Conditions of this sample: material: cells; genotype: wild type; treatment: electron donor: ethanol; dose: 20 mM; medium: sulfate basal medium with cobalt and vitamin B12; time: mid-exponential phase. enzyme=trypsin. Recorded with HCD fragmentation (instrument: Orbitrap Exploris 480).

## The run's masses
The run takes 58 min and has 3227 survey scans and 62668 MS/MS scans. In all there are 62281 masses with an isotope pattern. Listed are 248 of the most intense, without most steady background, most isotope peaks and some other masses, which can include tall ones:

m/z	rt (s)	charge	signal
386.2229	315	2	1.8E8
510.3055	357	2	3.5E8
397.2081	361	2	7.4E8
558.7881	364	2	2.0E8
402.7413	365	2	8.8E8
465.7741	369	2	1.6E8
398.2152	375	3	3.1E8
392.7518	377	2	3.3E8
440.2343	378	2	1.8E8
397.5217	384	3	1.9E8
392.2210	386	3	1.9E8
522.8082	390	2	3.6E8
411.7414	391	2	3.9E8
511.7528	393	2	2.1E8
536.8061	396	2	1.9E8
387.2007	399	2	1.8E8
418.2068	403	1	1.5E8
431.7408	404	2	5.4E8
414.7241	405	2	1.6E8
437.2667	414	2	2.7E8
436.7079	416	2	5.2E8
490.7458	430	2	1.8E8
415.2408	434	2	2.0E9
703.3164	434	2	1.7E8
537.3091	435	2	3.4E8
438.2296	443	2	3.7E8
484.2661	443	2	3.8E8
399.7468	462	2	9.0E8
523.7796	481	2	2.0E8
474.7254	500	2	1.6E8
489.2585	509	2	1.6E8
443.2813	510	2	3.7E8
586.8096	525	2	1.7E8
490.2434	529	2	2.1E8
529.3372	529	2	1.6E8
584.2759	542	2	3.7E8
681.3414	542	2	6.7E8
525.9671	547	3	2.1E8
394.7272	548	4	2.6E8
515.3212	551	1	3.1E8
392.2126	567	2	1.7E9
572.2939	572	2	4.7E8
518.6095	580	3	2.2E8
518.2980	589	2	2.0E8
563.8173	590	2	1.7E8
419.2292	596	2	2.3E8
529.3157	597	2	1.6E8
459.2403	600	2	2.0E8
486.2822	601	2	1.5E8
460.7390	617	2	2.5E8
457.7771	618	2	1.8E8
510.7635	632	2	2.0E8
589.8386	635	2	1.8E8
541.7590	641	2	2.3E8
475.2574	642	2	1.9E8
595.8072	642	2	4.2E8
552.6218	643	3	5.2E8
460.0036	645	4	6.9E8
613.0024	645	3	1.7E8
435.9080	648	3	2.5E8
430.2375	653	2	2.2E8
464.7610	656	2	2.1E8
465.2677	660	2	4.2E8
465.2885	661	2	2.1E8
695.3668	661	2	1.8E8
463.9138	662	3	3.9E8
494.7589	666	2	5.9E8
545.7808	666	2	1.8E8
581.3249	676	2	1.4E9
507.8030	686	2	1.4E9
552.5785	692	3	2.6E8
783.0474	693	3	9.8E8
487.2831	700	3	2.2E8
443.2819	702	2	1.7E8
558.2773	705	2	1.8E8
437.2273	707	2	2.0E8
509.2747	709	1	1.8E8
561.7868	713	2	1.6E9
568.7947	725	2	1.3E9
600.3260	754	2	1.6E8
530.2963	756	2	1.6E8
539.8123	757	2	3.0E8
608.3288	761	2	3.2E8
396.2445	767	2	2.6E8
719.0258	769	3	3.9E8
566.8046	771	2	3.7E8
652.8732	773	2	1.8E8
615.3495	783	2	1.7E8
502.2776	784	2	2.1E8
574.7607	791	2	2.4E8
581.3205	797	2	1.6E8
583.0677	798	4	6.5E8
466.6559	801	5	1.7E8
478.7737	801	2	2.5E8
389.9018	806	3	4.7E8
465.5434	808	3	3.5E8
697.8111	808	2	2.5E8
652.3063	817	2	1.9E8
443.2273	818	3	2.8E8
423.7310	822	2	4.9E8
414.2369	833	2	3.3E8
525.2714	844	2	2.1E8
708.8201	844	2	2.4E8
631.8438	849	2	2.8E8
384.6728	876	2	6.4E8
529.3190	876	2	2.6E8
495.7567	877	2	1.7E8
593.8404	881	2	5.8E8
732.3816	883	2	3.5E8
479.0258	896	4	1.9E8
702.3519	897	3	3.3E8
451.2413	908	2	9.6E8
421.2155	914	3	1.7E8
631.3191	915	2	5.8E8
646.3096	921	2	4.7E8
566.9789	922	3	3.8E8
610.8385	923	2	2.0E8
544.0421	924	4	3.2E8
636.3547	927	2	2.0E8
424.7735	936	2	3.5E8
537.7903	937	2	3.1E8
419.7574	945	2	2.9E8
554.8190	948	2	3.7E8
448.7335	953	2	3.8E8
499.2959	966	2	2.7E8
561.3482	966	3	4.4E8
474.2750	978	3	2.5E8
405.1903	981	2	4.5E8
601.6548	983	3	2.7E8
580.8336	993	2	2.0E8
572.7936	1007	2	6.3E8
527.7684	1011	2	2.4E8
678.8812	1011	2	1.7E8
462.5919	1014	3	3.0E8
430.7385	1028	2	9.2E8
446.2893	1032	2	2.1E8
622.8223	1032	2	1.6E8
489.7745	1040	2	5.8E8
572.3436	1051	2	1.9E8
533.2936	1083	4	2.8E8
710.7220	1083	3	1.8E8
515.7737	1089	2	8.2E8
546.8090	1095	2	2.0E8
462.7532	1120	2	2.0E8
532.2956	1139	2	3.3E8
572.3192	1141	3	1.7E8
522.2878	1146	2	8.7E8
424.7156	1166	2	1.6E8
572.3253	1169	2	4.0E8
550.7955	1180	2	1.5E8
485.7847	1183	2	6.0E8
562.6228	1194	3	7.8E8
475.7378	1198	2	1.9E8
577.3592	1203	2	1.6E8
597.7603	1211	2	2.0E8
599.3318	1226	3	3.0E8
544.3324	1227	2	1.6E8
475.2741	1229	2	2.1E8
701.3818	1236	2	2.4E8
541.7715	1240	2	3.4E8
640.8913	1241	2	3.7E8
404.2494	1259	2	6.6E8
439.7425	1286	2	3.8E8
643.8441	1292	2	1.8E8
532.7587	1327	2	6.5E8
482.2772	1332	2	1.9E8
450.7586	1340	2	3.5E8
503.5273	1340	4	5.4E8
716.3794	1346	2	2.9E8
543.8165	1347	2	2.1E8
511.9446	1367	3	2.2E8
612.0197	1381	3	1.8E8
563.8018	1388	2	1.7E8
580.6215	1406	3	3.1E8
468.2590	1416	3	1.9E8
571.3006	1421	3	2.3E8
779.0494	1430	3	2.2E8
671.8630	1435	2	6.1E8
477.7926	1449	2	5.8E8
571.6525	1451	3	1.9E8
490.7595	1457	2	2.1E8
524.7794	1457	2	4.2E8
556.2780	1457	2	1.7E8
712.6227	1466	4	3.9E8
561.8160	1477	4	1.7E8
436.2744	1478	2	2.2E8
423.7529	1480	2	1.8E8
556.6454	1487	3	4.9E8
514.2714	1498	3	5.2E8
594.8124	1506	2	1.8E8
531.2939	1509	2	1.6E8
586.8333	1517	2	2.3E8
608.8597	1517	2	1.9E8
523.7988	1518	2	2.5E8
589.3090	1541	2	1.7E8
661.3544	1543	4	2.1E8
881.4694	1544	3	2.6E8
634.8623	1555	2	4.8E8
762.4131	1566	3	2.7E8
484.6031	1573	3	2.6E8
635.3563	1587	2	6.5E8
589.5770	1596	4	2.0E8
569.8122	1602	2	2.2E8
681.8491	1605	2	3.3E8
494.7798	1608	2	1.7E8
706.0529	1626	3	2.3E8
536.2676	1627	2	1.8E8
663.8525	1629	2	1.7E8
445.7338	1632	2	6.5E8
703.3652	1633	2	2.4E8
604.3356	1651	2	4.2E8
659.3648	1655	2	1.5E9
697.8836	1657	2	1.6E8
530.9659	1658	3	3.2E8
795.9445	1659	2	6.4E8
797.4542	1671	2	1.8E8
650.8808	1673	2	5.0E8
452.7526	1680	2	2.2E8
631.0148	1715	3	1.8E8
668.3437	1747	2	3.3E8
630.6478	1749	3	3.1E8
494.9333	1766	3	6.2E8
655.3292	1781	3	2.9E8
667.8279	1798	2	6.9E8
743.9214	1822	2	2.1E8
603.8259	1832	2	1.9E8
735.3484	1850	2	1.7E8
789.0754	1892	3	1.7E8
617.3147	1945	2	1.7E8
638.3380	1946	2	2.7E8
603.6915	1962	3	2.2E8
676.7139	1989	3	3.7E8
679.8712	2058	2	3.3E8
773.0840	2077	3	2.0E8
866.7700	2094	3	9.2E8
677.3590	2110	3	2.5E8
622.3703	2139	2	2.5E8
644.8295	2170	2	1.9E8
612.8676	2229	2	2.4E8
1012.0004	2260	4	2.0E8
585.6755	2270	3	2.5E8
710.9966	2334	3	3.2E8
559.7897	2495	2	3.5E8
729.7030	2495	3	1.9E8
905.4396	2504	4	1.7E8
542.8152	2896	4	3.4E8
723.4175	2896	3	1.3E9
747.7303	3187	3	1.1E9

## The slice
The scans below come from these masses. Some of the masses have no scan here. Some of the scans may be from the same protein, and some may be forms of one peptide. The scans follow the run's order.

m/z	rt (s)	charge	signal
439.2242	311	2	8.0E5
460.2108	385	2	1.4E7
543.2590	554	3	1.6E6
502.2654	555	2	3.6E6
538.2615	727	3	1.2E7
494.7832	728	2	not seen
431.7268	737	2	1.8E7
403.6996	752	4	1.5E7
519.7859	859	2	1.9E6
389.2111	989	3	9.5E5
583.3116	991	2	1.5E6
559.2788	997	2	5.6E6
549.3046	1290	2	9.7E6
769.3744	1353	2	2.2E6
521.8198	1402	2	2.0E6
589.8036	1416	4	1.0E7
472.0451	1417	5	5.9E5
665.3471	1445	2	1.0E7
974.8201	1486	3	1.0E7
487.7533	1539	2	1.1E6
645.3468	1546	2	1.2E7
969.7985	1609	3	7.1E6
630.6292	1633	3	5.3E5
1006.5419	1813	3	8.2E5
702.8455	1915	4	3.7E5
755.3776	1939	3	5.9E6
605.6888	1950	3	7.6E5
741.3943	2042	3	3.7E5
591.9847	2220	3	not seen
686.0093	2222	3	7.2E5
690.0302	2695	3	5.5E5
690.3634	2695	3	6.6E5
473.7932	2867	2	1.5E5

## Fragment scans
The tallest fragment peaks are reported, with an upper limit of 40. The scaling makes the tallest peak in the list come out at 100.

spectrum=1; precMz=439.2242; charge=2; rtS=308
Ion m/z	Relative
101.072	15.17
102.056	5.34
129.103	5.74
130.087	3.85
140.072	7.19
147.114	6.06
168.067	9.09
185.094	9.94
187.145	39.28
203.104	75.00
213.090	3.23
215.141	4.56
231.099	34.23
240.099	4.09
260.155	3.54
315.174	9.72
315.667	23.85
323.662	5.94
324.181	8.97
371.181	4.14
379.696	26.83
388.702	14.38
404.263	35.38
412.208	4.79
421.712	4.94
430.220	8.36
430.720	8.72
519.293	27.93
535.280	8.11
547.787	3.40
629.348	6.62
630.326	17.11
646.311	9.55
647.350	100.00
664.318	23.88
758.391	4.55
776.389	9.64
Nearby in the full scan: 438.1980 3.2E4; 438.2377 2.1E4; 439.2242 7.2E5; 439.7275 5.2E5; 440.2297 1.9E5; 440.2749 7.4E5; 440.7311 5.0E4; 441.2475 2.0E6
Interpreted peaks:
ion	m/z
y5	647.35
a2	203.10
y3	404.26
b2	231.10
y4	519.29
y6-18^2	379.70
y5-17^2	315.67
y5-17	630.33
imm Q	101.07
y6^2	388.70
y5-18^2	315.17
y6	776.39
y5^2	324.18
prec-18^2 iso1	430.72
prec-18^2	430.22
y5-18	629.35
y1	147.11
y1-18	129.10
imm E	102.06
y6-18	758.39
y1-17	130.09
b2-18	213.09
Assignment: TEQDTRK [99%]

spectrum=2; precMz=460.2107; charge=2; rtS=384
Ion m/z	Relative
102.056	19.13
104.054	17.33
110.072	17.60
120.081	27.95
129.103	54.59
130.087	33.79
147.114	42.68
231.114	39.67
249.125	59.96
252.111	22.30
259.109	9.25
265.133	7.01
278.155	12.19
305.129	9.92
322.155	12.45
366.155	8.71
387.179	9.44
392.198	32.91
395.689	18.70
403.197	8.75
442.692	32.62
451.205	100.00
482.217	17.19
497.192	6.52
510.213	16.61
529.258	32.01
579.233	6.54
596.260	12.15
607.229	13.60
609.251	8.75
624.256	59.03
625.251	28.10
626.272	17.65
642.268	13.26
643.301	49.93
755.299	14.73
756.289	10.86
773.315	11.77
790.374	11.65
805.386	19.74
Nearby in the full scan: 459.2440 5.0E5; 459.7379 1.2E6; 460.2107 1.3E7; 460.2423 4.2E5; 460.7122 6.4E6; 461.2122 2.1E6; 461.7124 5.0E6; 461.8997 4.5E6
Interpreted peaks:
ion	m/z
prec-18^2	451.21
a2	249.13
b5-18	624.26
y1-18	129.10
y5	643.30
y1	147.11
y1-17	130.09
y3	392.20
y4	529.26
imm F	120.08
NH internal	252.11
a1	102.06
y6^2	395.69
y5-17	626.27
imm H	110.07
imm M	104.05
b4-18	510.21
b6-18	755.30
b5	642.27
y5^2	322.16
y2	278.16
b6	773.32
y6	790.37
b6-17	756.29
y6-17^2	387.18
b2-18	259.11
NHN internal	366.16
y4^2	265.13
NHNM internal	497.19
Assignment: EFNHNMK [99%]

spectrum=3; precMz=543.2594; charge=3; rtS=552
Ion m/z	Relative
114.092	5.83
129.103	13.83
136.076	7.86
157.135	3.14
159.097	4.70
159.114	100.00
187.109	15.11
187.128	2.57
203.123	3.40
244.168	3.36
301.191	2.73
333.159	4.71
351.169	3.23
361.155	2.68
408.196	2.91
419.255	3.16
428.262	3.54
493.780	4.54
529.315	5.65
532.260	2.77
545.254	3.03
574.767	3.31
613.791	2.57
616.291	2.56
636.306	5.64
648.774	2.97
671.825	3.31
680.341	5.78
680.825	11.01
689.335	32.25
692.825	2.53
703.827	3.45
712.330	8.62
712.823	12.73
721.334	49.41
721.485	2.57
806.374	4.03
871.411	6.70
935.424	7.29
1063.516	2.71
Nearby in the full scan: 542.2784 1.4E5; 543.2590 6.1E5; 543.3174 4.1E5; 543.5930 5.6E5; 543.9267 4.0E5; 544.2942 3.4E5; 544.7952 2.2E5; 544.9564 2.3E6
Interpreted peaks:
ion	m/z
a2	159.11
y12^2	721.33
y12-64^2	689.34
b2	187.11
y1-18	129.10
y12-17^2	712.82
y12-18^2	712.33
imm Y	136.08
y7	935.42
y7-64	871.41
y6	806.37
y4	545.25
y3	408.20
y8^2	532.26
y8	1063.52
y9^2	613.79
y11^2	692.83
Assignment: SVGGTYKEFNHNM[+15.9949]K [99%]

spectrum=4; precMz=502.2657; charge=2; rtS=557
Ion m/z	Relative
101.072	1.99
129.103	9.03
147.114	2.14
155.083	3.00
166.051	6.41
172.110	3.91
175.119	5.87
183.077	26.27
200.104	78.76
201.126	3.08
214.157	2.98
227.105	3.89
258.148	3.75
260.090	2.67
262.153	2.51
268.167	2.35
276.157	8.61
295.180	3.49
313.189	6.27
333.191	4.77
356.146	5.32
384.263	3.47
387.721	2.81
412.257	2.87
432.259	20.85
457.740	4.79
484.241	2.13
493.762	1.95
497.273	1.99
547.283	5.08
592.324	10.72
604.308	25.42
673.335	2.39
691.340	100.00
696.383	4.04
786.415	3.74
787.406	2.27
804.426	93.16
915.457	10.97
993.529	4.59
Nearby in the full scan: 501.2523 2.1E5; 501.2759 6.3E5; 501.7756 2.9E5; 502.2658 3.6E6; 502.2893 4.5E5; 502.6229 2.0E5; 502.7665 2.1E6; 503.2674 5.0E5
Interpreted peaks:
ion	m/z
y7	691.34
y8	804.43
b2	200.10
b2-17	183.08
y6	604.31
y4	432.26
y9-17	915.46
b3	313.19
y1	175.12
y5	547.28
y9-18^2	457.74
y3	333.19
a2	172.11
ISG internal	258.15
y8-18	786.42
b3-18	295.18
IS internal	201.13
SGD internal	260.09
y2	262.15
y7-18	673.34
y8-17	787.41
imm Q	101.07
Assignment: AQISGDVASR [99%]

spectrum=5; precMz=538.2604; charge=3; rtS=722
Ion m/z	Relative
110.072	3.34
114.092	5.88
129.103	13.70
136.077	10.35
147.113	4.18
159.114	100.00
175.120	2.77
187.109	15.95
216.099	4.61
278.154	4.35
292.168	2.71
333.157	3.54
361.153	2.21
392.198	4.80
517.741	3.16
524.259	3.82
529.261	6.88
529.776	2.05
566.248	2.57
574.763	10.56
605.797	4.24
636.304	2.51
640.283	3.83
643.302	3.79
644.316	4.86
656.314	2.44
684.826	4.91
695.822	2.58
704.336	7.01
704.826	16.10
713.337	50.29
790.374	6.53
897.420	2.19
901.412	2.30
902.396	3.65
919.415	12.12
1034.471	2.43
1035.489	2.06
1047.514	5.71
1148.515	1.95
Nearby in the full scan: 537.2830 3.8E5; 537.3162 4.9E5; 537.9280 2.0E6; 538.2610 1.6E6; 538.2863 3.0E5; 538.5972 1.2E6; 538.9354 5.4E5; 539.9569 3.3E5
Interpreted peaks:
ion	m/z
a2	159.11
y12^2	713.34
y12-17^2	704.83
b2	187.11
y1-18	129.10
y7	919.42
imm Y	136.08
y12-18^2	704.34
y4	529.26
y6	790.37
y8	1047.51
y11^2	684.83
y3	392.20
GGT internal	216.10
y2	278.15
y9^2	605.80
y1	147.11
y8^2	524.26
y5	643.30
y7-17	902.40
imm H	110.07
YK internal	292.17
y10^2	656.31
y7-18	901.41
Assignment: SVGGTYKEFNHNMK at M+1 [99%]

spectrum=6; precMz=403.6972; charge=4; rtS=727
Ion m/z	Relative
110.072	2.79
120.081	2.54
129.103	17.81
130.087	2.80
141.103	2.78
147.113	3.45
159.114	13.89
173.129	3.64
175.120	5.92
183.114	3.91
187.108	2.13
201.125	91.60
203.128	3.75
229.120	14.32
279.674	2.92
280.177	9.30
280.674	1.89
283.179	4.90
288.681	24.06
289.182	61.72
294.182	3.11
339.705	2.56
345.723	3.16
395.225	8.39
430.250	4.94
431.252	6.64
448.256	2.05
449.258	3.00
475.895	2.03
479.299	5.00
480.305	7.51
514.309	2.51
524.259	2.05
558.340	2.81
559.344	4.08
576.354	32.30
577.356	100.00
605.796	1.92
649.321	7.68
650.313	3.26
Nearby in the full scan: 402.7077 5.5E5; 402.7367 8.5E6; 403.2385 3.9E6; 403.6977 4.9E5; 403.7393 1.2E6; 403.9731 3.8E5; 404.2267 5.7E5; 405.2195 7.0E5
Against scan 3, this peptide measures about 16.00 Da lighter. Shared peaks include scan 3's b2. Moved by the same mass, divided by the ion's charge: that scan's y8^2 to 524.26, y9^2 to 605.80.
Interpreted peaks:
ion	m/z
y1-18	129.10
a2	159.11
y1	147.11
y1-17	130.09
imm H	110.07
imm F	120.08
b2	187.11
y8^2	524.26
y12^3	475.90
y9^2	605.80
Assignment: SVGGTYKEFNHNMK [90%]

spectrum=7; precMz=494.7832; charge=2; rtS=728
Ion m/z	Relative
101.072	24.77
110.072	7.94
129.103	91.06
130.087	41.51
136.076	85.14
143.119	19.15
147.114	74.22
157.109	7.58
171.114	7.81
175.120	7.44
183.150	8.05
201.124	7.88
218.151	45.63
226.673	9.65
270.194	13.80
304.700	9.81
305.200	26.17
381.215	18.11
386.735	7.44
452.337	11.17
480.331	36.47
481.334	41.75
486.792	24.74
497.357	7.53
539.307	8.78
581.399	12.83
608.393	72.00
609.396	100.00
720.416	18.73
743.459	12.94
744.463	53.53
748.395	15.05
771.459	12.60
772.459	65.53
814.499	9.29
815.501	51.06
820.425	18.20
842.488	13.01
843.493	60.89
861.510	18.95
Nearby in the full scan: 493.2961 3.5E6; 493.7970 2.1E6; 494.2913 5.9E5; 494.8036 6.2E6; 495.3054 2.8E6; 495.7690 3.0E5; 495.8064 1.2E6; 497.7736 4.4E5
Interpreted peaks: no ion series assigned
Assignment: unknown

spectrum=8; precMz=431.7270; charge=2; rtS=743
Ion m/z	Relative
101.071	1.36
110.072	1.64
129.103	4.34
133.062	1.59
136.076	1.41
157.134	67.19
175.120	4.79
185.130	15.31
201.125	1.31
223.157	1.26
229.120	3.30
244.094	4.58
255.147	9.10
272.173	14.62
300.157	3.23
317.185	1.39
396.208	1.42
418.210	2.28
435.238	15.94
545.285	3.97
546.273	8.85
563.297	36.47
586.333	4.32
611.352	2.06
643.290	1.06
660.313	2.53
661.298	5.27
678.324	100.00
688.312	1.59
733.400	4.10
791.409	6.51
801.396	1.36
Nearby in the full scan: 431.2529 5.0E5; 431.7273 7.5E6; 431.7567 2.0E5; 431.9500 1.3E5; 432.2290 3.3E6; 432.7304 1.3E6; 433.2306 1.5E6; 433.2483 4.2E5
Interpreted peaks:
ion	m/z
y5	678.32
a2	157.13
y4	563.30
y3	435.24
b2	185.13
y2	272.17
y2-17	255.15
y4-17	546.27
y6	791.41
y5-17	661.30
y1	175.12
DQ internal	244.09
y4-18	545.29
LD internal	229.12
b3	300.16
y5-18	660.31
y3-17	418.21
y6^2	396.21
imm Y	136.08
imm Q	101.07
LD-28 internal	201.13
Assignment: ALDQYPR [99%]

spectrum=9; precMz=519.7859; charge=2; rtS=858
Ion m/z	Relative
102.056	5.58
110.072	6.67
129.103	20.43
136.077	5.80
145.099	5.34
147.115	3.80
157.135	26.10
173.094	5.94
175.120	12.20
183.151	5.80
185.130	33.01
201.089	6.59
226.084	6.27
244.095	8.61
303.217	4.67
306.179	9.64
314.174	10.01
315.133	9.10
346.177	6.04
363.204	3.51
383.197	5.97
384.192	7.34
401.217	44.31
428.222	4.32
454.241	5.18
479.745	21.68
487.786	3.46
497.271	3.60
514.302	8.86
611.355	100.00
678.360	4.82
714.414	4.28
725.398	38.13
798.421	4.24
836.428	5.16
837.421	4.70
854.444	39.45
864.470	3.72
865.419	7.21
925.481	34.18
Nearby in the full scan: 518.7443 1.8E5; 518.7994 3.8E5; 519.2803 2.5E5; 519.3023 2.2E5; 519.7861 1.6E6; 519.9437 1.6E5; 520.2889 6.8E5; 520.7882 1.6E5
Interpreted peaks:
ion	m/z
y5	611.36
y3	401.22
y7	854.44
y6	725.40
y8	925.48
b2	185.13
a2	157.14
y1	175.12
b3	314.17
y5^2	306.18
AEN internal	315.13
y4	514.30
EN internal	244.10
y3-17	384.19
AE internal	201.09
EN-18 internal	226.08
AE-28 internal	173.09
imm E	102.06
y8-18^2	454.24
y7-18	836.43
y7-17	837.42
b4	428.22
y4-17	497.27
y6^2	363.20
Assignment: IAENPIPER [99%]

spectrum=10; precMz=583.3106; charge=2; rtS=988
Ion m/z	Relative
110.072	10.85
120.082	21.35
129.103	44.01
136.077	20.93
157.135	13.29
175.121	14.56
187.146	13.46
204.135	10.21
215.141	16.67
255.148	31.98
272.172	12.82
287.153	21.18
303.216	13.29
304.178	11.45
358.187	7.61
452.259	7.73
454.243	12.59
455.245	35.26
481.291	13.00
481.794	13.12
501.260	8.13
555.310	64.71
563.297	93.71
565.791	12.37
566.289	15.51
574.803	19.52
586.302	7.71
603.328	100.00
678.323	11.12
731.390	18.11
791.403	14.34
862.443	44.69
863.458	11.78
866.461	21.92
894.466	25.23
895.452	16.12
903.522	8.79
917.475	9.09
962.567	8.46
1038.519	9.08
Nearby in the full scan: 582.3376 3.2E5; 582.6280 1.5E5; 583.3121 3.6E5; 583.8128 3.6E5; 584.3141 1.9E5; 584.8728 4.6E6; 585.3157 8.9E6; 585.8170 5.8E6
Against scan 8, this peptide measures about 303.17 Da heavier. Recurring here: that scan's y1, y2, y4, y5 and y6. Shifted by that mass: that scan's b3 to 603.33 (b5 here).
Interpreted peaks:
ion	m/z
b5	603.33
y4	563.30
y7	862.44
y2-17	255.15
b7	894.47
a7	866.46
imm F	120.08
b2-17	287.15
imm Y	136.08
prec-17^2	574.80
b6	731.39
y1	175.12
y6	791.40
y2	272.17
b2	304.18
y5	678.32
y8-17^2	501.26
b5-17	586.30
b3-17	358.19
Assignment: FRALDQYPR [99%]

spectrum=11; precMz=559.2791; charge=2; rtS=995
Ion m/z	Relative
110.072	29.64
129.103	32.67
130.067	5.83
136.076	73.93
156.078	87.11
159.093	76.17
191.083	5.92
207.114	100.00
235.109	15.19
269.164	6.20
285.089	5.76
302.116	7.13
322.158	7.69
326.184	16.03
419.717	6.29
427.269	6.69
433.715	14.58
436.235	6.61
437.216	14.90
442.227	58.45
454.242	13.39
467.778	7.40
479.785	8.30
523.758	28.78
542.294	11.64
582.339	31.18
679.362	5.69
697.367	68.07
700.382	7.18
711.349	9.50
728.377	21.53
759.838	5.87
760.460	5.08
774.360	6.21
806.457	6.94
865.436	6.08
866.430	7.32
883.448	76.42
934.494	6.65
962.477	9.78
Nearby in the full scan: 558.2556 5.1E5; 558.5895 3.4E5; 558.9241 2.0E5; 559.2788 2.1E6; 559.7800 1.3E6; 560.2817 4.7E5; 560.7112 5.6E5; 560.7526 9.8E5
Interpreted peaks:
ion	m/z
a2	207.11
y1	156.08
y7	883.45
imm W	159.09
imm Y	136.08
y6	697.37
y7^2	442.23
y5	582.34
imm H	110.07
y8^2	523.76
y3	326.18
b2	235.11
y4-17	437.22
y7-17^2	433.72
y4	454.24
b8	962.48
WD internal	302.12
KQGL internal	427.27
y4-18	436.24
b6-18	774.36
y2	269.16
y7-18	865.44
y6-18	679.36
Assignment: AYWDKQGLH [99%]

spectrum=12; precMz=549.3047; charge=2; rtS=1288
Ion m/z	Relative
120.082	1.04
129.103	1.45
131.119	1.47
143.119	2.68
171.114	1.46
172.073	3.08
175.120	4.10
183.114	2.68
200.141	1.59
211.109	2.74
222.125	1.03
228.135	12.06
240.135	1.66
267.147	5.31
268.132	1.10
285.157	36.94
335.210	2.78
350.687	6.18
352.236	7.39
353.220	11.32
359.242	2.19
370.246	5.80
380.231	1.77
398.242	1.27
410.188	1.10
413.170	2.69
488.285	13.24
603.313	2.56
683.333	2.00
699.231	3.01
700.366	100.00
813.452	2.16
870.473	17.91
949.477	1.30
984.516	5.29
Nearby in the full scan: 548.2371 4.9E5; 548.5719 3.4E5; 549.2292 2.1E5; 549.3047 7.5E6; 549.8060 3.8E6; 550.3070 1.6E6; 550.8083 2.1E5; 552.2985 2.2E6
Interpreted peaks:
ion	m/z
y6	700.37
b3	285.16
y8	870.47
y4	488.29
b2	228.14
y6^2	350.69
a4	370.25
b3-18	267.15
y9	984.52
y1	175.12
NG internal	172.07
b2-17	211.11
PDEA internal	413.17
GI-28 internal	143.12
y5	603.31
y3	359.24
y7	813.45
y6-17	683.33
b4-18	380.23
a2	200.14
GI internal	171.11
b4	398.24
b3-17	268.13
Assignment: LNGIPDEAIR [99%]

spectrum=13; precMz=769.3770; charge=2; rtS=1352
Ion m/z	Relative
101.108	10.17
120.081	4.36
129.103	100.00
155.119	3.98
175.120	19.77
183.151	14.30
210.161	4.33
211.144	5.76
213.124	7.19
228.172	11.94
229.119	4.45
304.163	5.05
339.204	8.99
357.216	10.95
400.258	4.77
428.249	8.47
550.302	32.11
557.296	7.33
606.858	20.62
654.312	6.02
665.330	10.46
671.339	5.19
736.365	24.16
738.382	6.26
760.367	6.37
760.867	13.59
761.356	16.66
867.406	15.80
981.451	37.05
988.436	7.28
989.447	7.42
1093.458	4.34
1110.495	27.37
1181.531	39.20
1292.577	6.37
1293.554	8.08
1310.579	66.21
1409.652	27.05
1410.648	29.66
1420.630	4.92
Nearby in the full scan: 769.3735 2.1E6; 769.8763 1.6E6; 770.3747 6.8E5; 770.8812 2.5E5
Interpreted peaks:
ion	m/z
y11	1310.58
y10	1181.53
y8	981.45
y4	550.30
y12 iso1	1410.65
y9	1110.50
y12	1409.65
y6	736.37
y1	175.12
y7	867.41
prec-17^2	760.87
b2	228.17
b3	357.22
y5	665.33
a1	101.11
b3-18	339.20
b4	428.25
y11-17	1293.55
b5	557.30
prec-18^2	760.37
b6-17	654.31
b2-17	211.14
b6	671.34
y2	304.16
a4	400.26
VE internal	229.12
imm F	120.08
b2-18	210.16
Assignment: KVEAENMADFVER [99%]

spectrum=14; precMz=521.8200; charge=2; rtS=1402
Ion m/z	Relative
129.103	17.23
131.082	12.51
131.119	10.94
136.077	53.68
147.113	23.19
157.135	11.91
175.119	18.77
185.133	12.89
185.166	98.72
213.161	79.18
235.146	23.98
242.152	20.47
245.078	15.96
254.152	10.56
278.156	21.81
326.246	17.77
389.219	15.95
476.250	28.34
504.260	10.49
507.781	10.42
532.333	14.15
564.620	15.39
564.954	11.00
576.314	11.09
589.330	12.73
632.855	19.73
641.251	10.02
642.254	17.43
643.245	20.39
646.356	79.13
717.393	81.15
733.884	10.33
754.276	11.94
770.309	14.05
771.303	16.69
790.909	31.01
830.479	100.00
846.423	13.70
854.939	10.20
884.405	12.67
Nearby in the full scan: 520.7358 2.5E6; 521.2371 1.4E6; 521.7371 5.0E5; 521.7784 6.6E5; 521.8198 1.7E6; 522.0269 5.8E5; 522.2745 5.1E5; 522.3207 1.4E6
Interpreted peaks:
ion	m/z
y10	830.48
a2	185.17
y9	717.39
b2	213.16
y8	646.36
y6	476.25
y1	147.11
LAG internal	242.15
b3	326.25
y1-18	129.10
y5	389.22
y7	589.33
Assignment: LVLAGLSGGAGK [99%]

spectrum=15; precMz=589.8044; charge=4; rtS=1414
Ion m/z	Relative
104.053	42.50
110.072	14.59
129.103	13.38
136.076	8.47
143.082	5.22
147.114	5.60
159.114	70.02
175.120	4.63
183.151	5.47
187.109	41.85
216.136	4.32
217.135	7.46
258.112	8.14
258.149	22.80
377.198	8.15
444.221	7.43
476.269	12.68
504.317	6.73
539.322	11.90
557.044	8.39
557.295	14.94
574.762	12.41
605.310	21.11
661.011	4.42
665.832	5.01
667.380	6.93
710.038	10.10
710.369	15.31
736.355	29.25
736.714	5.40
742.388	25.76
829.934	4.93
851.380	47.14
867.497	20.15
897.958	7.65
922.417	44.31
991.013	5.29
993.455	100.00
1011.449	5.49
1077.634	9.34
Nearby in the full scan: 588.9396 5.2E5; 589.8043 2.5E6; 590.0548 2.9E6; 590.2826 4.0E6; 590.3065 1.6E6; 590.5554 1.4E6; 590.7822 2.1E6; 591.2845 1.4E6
Interpreted peaks:
ion	m/z
imm M	104.05
y20^3	742.39
y8	867.50
y19^3 iso1	710.37
y20^4 iso1	557.30
imm H	110.07
y1-18	129.10
y10^2	539.32
y19^3	710.04
y10	1077.63
imm Y	136.08
y20^4	557.04
y16^2	897.96
y6	667.38
y5	504.32
y1	147.11
y18^2	991.01
y18^3	661.01
Assignment: MPFSVHDNVDHPISLYAASKK [90%]
Probably mixed in: SVAADMEVMAR, 2+, precursor 590.28. Ions: y1 175.12, b2 187.11, y3 377.20, y4 476.27, y5 605.31, y6 736.36, y7 851.38, y8 922.42, y9 993.46

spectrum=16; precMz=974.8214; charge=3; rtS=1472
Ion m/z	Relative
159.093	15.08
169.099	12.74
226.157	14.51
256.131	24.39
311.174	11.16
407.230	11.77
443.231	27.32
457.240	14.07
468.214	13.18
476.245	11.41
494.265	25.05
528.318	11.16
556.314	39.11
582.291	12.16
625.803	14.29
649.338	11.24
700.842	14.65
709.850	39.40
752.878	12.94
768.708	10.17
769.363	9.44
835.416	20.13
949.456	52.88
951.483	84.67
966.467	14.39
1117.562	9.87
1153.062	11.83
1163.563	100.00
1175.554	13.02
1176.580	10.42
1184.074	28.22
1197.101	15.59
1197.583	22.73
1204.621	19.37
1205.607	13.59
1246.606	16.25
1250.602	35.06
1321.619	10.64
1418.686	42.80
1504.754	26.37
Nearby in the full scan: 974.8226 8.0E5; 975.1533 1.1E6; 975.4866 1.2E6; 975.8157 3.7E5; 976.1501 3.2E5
Interpreted peaks:
ion	m/z
y11	1163.56
y9	951.48
y14	1418.69
y14^2	709.85
b5	556.31
y12	1250.60
y22^2	1184.07
b4	443.23
b13	1504.75
y4	494.27
PAS internal	256.13
b11	1204.62
imm W	159.09
y14-18^2	700.84
PK internal	226.16
y12^2	625.80
TQNI internal	457.24
PASPD internal	468.21
y22-17^2	1175.55
b13^2	752.88
PA internal	169.10
y11^2	582.29
y3	407.23
y9^2	476.25
PKPNPD internal	649.34
a5	528.32
b3-18	311.17
y13	1321.62
Assignment: VTQNIPKPNPDWNPASPDPSSSVSPYK [90%]

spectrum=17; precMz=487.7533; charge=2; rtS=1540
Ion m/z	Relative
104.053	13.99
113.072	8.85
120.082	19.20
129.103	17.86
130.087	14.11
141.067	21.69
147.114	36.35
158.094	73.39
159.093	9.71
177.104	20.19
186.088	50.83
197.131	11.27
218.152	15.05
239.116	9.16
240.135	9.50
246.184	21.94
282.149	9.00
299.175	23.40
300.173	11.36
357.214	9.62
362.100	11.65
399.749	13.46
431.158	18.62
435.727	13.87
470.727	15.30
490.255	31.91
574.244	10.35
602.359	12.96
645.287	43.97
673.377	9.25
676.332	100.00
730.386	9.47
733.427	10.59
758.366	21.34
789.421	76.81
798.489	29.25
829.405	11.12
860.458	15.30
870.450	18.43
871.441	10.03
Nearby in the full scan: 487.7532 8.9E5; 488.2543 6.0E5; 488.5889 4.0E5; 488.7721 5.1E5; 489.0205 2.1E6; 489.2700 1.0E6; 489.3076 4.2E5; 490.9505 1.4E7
Interpreted peaks:
ion	m/z
y5	676.33
y6	789.42
a2	158.09
b2	186.09
y1	147.11
y4	490.26
b3	299.18
y2	246.18
WDE internal	431.16
y1-18	129.10
y7	860.46
y1-17	130.09
LW internal	300.17
imm W	159.09
y3-18	357.21
b3-17	282.15
Assignment: NALWDEVK [99%]

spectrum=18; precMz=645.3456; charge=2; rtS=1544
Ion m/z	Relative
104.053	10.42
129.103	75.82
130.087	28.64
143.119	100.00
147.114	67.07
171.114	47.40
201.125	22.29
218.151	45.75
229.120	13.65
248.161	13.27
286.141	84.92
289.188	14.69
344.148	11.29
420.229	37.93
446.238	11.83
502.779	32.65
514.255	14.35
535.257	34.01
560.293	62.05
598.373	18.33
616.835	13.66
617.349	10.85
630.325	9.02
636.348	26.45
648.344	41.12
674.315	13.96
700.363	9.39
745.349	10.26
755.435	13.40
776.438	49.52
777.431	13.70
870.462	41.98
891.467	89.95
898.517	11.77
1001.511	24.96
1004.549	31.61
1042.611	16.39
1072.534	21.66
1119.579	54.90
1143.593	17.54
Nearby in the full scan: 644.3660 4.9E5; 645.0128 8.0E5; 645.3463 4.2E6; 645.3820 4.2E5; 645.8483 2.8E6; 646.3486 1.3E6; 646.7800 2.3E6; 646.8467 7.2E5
Interpreted peaks:
ion	m/z
a2	143.12
y8	891.47
b3	286.14
y1-18	129.10
y1	147.11
y10^2	560.29
y10	1119.58
y7	776.44
b2	171.11
y2	218.15
b8	870.46
y6	648.34
y4	420.23
y5	535.26
y9^2	502.78
y9	1004.55
y1-17	130.09
b9	1001.51
y2-17	201.13
b10	1072.53
y3	289.19
b5	514.26
y11^2	616.84
LD internal	229.12
b7	755.44
y8^2	446.24
DLD internal	344.15
imm M	104.05
Assignment: GLDLDKLDMAAK [99%]

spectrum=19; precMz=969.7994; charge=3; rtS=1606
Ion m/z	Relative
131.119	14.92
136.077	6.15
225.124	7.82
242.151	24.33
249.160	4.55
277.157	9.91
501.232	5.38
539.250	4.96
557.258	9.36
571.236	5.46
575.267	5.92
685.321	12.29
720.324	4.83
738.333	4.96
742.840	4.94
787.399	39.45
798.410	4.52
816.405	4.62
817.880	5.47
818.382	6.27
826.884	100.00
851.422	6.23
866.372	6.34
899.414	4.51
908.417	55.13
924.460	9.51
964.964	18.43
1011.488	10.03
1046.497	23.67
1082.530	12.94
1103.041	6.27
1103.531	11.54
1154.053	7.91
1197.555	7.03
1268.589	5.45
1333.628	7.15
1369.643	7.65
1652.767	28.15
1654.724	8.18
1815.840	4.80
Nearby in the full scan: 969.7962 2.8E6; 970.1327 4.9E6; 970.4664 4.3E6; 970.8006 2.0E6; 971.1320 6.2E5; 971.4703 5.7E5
Interpreted peaks:
ion	m/z
y16^2	826.88
y17^2	908.42
y7	787.40
y16	1652.77
b2	242.15
y19^2	1046.50
y18^2	964.96
y10	1082.53
y13^2	685.32
y9	1011.49
LY internal	277.16
y8	924.46
b2-17	225.12
y13	1369.64
y25^2	1333.63
y11	1197.56
y16-17^2	818.38
y20^2	1103.04
imm Y	136.08
y16-18^2	817.88
PADTAD internal	571.24
y12	1268.59
b5	501.23
y14^2	742.84
y17	1815.84
b8	816.41
LY-28 internal	249.16
b8-18	798.41
y17-18^2	899.41
Assignment: LQSGDTTLYLYPADTADASHPEESVAR [99%]

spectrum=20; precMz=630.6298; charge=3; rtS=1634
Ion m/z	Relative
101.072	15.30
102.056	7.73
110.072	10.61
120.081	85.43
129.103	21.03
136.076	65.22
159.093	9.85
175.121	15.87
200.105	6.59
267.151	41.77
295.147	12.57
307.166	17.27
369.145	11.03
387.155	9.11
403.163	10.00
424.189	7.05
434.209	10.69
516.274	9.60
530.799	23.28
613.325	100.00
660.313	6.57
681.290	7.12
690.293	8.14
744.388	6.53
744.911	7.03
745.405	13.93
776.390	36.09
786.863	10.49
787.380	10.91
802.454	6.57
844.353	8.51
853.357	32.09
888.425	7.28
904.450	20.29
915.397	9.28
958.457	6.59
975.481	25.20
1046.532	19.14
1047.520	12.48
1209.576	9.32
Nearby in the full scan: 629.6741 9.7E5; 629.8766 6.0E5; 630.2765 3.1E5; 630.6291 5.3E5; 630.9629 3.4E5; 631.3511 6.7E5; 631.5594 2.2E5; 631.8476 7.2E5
Interpreted peaks:
ion	m/z
y5	613.33
imm F	120.08
imm Y	136.08
a2	267.15
y6	776.39
y8	975.48
y7	904.45
y9	1046.53
y5^2	307.17
y1	175.12
imm Q	101.07
b2	295.15
EEQ-18 internal	369.15
QYAA internal	434.21
imm H	110.07
y4	516.27
y10	1209.58
b7	915.40
EEQ internal	387.16
b6	844.35
imm E	102.06
b5	681.29
b3	424.19
AQ internal	200.11
y8-17	958.46
Assignment: FFEEQYAAQYPGFHR [99%]

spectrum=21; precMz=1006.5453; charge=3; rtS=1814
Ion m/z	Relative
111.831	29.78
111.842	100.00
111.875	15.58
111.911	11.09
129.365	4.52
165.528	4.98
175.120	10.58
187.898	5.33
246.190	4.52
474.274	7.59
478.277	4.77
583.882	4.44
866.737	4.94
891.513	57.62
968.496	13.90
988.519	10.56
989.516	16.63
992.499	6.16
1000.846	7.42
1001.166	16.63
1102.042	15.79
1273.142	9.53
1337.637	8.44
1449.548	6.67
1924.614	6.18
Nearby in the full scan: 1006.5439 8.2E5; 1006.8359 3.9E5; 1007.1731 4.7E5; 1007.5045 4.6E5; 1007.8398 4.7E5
Interpreted peaks: no ion series assigned
Assignment: unassigned

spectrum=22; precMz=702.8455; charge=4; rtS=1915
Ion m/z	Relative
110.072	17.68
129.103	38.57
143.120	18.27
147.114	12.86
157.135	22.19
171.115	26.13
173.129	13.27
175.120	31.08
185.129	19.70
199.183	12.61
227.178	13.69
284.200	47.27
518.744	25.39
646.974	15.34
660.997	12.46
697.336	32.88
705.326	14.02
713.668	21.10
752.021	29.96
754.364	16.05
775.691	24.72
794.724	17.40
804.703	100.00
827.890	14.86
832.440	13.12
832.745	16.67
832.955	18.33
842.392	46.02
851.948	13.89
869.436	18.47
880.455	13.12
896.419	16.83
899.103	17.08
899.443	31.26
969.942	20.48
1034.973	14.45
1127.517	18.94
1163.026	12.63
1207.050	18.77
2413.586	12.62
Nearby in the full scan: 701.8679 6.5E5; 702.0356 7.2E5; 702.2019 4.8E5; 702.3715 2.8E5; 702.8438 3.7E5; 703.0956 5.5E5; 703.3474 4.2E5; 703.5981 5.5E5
Interpreted peaks:
ion	m/z
y21^3	804.70
b3	284.20
y22^3	842.39
b19^3	697.34
y24^3 iso1	899.44
y1	175.12
y19^3	752.02
b2	171.12
y9^2	518.74
y20^3	775.69
y18^3	713.67
y16^2	969.94
y19^2	1127.52
a2	143.12
imm H	110.07
y24^3	899.10
y15^2	896.42
y13^2	754.36
y16^3	646.97
y14^2	827.89
LL internal	227.18
y20^2	1163.03
LL-28 internal	199.18
Assignment: IGLLSADAEFHFVKEDMADRAAMDR [99%]

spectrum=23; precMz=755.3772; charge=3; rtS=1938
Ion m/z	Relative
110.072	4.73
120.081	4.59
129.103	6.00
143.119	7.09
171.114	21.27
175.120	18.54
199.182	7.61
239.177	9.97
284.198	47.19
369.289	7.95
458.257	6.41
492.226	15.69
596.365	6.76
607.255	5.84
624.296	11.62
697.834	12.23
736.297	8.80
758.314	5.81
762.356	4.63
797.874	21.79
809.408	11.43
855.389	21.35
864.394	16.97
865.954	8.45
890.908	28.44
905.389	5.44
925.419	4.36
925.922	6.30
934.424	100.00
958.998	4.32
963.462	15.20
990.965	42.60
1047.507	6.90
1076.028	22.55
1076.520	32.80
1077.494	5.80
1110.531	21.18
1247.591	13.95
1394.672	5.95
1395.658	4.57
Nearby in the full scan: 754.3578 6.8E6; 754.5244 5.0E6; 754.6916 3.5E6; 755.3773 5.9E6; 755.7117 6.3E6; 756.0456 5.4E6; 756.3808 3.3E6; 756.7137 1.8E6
Relative to scan 22, the neutral mass is about 544.24 Da lighter. The peaks in common include scan 22's b2, b3 and y1. Moved by the same mass, divided by the ion's charge: that scan's y15^2 to 624.30 (y10^2 here), y16^2 to 697.83 (y11^2 here), y19^2 to 855.39 (y14^2 here), y20^2 to 890.91 (y15^2 here).
Interpreted peaks:
ion	m/z
y16^2	934.42
b3	284.20
y17^2	990.97
y19^2 iso1	1076.52
y15^2	890.91
y19^2	1076.03
y13^2	797.87
y14^2	855.39
b2	171.11
y9	1110.53
y1	175.12
y7	864.39
y4	492.23
y8	963.46
y10	1247.59
y11^2	697.83
y10^2	624.30
y6	736.30
a2	143.12
y18^2	1047.51
y16-18^2 iso1	925.92
y11	1394.67
y5	607.26
imm H	110.07
y12^2	762.36
imm F	120.08
y16-18^2	925.42
Assignment: IGLLSADAEFHFVKEDMADR [99%]

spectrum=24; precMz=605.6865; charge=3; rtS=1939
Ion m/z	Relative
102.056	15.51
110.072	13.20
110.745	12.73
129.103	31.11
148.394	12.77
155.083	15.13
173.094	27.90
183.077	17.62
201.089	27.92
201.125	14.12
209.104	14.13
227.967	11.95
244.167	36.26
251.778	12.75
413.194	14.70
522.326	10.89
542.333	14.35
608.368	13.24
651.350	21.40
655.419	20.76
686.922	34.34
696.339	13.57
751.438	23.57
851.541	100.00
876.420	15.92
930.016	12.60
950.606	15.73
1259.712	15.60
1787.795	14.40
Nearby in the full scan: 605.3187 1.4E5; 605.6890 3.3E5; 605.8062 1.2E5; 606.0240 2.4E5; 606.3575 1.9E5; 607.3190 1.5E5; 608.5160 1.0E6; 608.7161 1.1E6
Interpreted peaks:
ion	m/z
y8	851.54
y2	244.17
y13^2	686.92
y1-18	129.10
b2	201.09
a2	173.09
y14^2	751.44
y6	655.42
b2-18	183.08
y9	950.61
a1	102.06
y5	542.33
AH internal	209.10
imm H	110.07
Assignment: EAIETLAHVPVLGQLPK [99%]

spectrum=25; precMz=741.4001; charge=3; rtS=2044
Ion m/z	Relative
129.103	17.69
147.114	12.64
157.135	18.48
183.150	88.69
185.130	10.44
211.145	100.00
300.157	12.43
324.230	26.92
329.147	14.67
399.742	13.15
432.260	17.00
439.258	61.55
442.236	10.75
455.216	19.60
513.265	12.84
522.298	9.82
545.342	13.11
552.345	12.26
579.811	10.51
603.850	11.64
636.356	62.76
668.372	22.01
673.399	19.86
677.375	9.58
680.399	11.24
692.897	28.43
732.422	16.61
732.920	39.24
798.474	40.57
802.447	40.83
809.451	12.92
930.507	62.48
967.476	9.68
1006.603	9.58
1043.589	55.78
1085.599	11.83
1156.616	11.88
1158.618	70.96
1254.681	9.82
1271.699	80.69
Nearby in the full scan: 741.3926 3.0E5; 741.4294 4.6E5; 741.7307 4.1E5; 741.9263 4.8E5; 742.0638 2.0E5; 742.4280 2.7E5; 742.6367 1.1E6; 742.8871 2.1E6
Interpreted peaks:
ion	m/z
y7	798.47
a2	157.14
y1-18	129.10
y7^2	399.74
b6	513.27
y1	147.11
b3	300.16
y11	1156.62
y10	1085.60
b5	442.24
b2	185.13
b10	967.48
Assignment: ALDAAAPELDVATDAPLAEIQK [90%]

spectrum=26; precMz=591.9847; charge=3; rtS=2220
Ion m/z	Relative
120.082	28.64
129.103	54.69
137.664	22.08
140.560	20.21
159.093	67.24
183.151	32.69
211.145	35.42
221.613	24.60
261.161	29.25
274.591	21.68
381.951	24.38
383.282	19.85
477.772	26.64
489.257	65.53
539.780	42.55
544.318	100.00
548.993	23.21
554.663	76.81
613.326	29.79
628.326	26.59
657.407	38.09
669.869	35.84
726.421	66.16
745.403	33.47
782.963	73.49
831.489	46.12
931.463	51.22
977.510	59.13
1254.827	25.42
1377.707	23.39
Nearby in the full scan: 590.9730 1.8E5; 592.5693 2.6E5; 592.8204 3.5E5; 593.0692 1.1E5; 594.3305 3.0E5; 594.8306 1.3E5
Interpreted peaks:
ion	m/z
y6	544.32
imm W	159.09
b9	931.46
y7	657.41
Assignment: KGPDYIDAAWLGLAAGR [60%]; none of these [40%]

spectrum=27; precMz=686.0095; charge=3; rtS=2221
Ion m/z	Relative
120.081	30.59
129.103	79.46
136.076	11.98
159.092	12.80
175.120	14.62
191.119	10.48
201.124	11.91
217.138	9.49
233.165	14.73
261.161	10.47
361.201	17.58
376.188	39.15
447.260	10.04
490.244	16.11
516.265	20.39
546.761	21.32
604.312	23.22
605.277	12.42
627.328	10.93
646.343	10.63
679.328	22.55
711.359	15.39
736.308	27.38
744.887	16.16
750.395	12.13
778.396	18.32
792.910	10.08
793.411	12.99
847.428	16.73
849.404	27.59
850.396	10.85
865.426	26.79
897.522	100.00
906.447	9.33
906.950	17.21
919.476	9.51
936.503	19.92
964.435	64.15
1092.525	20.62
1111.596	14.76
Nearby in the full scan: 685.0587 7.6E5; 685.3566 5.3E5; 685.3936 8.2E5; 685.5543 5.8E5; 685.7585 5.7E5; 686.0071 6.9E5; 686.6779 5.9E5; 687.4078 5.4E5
Interpreted peaks:
ion	m/z
y7	964.44
y6	849.40
y5	736.31
b7	865.43
b10^2	604.31
b5	679.33
y8^2	546.76
y8	1092.53
b4	516.27
b6	778.40
y2	361.20
b7-18	847.43
y3	490.24
y1	175.12
imm W	159.09
y4	605.28
imm Y	136.08
b3^2	201.12
Assignment: RIMDYVSVKDIMDEWR [99%]

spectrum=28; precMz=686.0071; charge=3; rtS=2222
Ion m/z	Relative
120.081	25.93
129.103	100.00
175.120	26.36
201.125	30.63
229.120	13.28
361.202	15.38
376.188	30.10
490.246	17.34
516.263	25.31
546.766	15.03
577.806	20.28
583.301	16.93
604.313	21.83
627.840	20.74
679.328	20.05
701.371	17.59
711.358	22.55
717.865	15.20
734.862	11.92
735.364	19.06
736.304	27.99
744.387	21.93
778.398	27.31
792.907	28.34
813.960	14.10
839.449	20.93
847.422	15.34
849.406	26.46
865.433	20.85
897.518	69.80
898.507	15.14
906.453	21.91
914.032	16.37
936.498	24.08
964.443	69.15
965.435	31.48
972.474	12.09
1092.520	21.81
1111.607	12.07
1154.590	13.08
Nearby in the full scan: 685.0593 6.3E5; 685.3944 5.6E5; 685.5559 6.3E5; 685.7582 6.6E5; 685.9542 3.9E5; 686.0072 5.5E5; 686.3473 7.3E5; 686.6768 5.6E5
Same precursor as scan 27 and at about the same time. Recurring here: scan 27's b10^2, y1, y2, y3, y5, y6, y8 and y8^2.
Interpreted peaks:
ion	m/z
b3^2	201.13
y5	736.30
b6	778.40
y6	849.41
y1	175.12
b4	516.26
b10^2	604.31
y8	1092.52
b7	865.43
b5	679.33
y3	490.25
y2	361.20
b7-18	847.42
b12-17^2	717.87
y8^2	546.77
Assignment: RIMDYVSVKDIMDEWR [99%]

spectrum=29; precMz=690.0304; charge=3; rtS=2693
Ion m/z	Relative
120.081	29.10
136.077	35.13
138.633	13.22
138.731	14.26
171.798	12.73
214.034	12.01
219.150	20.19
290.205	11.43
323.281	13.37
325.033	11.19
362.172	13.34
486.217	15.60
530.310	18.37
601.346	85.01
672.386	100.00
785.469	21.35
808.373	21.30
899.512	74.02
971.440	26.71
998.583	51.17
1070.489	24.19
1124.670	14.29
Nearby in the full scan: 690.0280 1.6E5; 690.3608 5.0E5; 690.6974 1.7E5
Interpreted peaks:
ion	m/z
y7	672.39
y6	601.35
y9	899.51
y10	998.58
imm Y	136.08
imm F	120.08
b9	971.44
b10	1070.49
y8	785.47
b8	808.37
a2	219.15
y5	530.31
b3	362.17
Assignment: VFDAGGFNYVVNLAAQAGVR [90%]

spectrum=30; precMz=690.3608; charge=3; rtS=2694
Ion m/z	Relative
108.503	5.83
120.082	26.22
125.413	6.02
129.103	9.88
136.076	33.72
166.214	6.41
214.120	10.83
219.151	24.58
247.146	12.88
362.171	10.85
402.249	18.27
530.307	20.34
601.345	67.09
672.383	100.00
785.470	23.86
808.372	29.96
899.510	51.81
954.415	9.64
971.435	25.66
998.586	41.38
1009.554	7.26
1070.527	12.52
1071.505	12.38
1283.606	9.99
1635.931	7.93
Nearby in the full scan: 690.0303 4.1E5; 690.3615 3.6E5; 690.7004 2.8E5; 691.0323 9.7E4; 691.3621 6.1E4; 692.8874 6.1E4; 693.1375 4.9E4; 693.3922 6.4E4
Interpreted peaks:
ion	m/z
y7	672.38
y6	601.35
y9	899.51
y10	998.59
imm Y	136.08
b8	808.37
imm F	120.08
b9	971.44
a2	219.15
y8	785.47
y5	530.31
y4	402.25
b2	247.15
b3	362.17
VN internal	214.12
b12	1283.61
b9-17	954.42
Assignment: VFDAGGFNYVVNLAAQAGVR at M+1 [99%]

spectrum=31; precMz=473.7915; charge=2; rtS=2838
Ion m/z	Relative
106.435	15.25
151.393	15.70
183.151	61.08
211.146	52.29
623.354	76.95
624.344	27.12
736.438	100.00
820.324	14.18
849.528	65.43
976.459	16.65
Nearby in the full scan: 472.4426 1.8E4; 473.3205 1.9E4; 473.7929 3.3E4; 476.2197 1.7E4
Interpreted peaks:
ion	m/z
y6	736.44
a2	183.15
b2	211.15
Assignment: IPSLFLEK [35%]; none of these [65%]

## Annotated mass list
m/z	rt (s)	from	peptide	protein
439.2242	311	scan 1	TEQDTRK	Nucleoside triphosphate pyrophosphohydrolase (A0A4P6HQH2)
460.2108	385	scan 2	EFNHNMK	HD family phosphohydrolase (A0A4P6HF39)
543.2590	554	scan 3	SVGGTYKEFNHNM[+15.9949]K	HD family phosphohydrolase (A0A4P6HF39)
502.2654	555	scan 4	AQISGDVASR	HD family phosphohydrolase (A0A4P6HF39)
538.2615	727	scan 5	SVGGTYKEFNHNMK at M+1	HD family phosphohydrolase (A0A4P6HF39)
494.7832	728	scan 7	no label	-
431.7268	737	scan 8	ALDQYPR	HD family phosphohydrolase (A0A4P6HF39)
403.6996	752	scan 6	SVGGTYKEFNHNMK	HD family phosphohydrolase (A0A4P6HF39)
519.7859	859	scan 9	IAENPIPER	cbiA
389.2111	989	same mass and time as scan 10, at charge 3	FRALDQYPR	HD family phosphohydrolase (A0A4P6HF39)
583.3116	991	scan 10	FRALDQYPR	HD family phosphohydrolase (A0A4P6HF39)
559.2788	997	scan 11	AYWDKQGLH	HD family phosphohydrolase (A0A4P6HF39)
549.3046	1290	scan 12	LNGIPDEAIR	HD family phosphohydrolase (A0A4P6HF39)
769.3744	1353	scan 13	KVEAENMADFVER	HD family phosphohydrolase (A0A4P6HF39)
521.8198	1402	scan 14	LVLAGLSGGAGK	cbiA
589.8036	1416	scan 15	MPFSVHDNVDHPISLYAASKK	Capsular biosynthesis protein CpsI (A0A4P6HIW8)
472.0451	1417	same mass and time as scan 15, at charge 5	MPFSVHDNVDHPISLYAASKK	Capsular biosynthesis protein CpsI (A0A4P6HIW8)
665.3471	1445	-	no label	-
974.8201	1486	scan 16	VTQNIPKPNPDWNPASPDPSSSVSPYK	Capsular biosynthesis protein CpsI (A0A4P6HIW8)
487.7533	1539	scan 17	NALWDEVK	Nucleoside triphosphate pyrophosphohydrolase (A0A4P6HQH2)
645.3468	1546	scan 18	GLDLDKLDMAAK	Nucleoside triphosphate pyrophosphohydrolase (A0A4P6HQH2)
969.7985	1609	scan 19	LQSGDTTLYLYPADTADASHPEESVAR	HD family phosphohydrolase (A0A4P6HF39)
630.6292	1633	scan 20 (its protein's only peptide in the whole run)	FFEEQYAAQYPGFHR	Cell filamentation protein Fic (A0A4P6HF91) (rests on one peptide)
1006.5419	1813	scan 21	no label	-
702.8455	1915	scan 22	IGLLSADAEFHFVKEDMADRAAMDR	Capsular biosynthesis protein CpsI (A0A4P6HIW8)
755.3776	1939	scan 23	IGLLSADAEFHFVKEDMADR	Capsular biosynthesis protein CpsI (A0A4P6HIW8)
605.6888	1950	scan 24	EAIETLAHVPVLGQLPK	cbiA
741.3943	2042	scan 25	ALDAAAPELDVATDAPLAEIQK	HD family phosphohydrolase (A0A4P6HF39)
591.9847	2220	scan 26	KGPDYIDAAWLGLAAGR (uncertain)	cbiA, if the peptide is right
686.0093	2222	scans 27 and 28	RIMDYVSVKDIMDEWR	HD family phosphohydrolase (A0A4P6HF39)
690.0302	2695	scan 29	VFDAGGFNYVVNLAAQAGVR	Capsular biosynthesis protein CpsI (A0A4P6HIW8)
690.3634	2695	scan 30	VFDAGGFNYVVNLAAQAGVR at M+1	Capsular biosynthesis protein CpsI (A0A4P6HIW8)
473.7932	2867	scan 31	IPSLFLEK (only a guess)	cbiA, if the peptide is right

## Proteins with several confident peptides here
- Scans 1, 17 and 18: 3 peptides of Nucleoside triphosphate pyrophosphohydrolase (C3Y92_17625, A0A4P6HQH2, Solidesulfovibrio carbinolicus). These scans cover residues 2-8 and 242-261 of its 264 residues.
- Scans 2, 3, 4, 5, 6, 8, 10, 11, 12, 13, 19, 25, 27 and 28: 11 peptides of HD family phosphohydrolase (C3Y92_00340, A0A4P6HF39, Solidesulfovibrio carbinolicus). These scans cover residues 33-54, 71-97, 141-150, 184-212, 339-347, 358-371, 414-423 and 432-440 of its 440 residues.
- Scans 9, 14 and 24: 3 peptides of Cobyrinate a,c-diamide synthase (cbiA, A0A4P6HQR1, Solidesulfovibrio carbinolicus). These scans cover residues 7-18 and 165-190 of its 476 residues. Scans 26 and 31 may belong here too.
- Scans 15, 16, 22, 23, 29 and 30: 5 peptides of Capsular biosynthesis protein CpsI (C3Y92_00055, A0A4P6HIW8, Solidesulfovibrio carbinolicus). These scans cover residues 46-90, 137-157 and 231-257 of its 335 residues.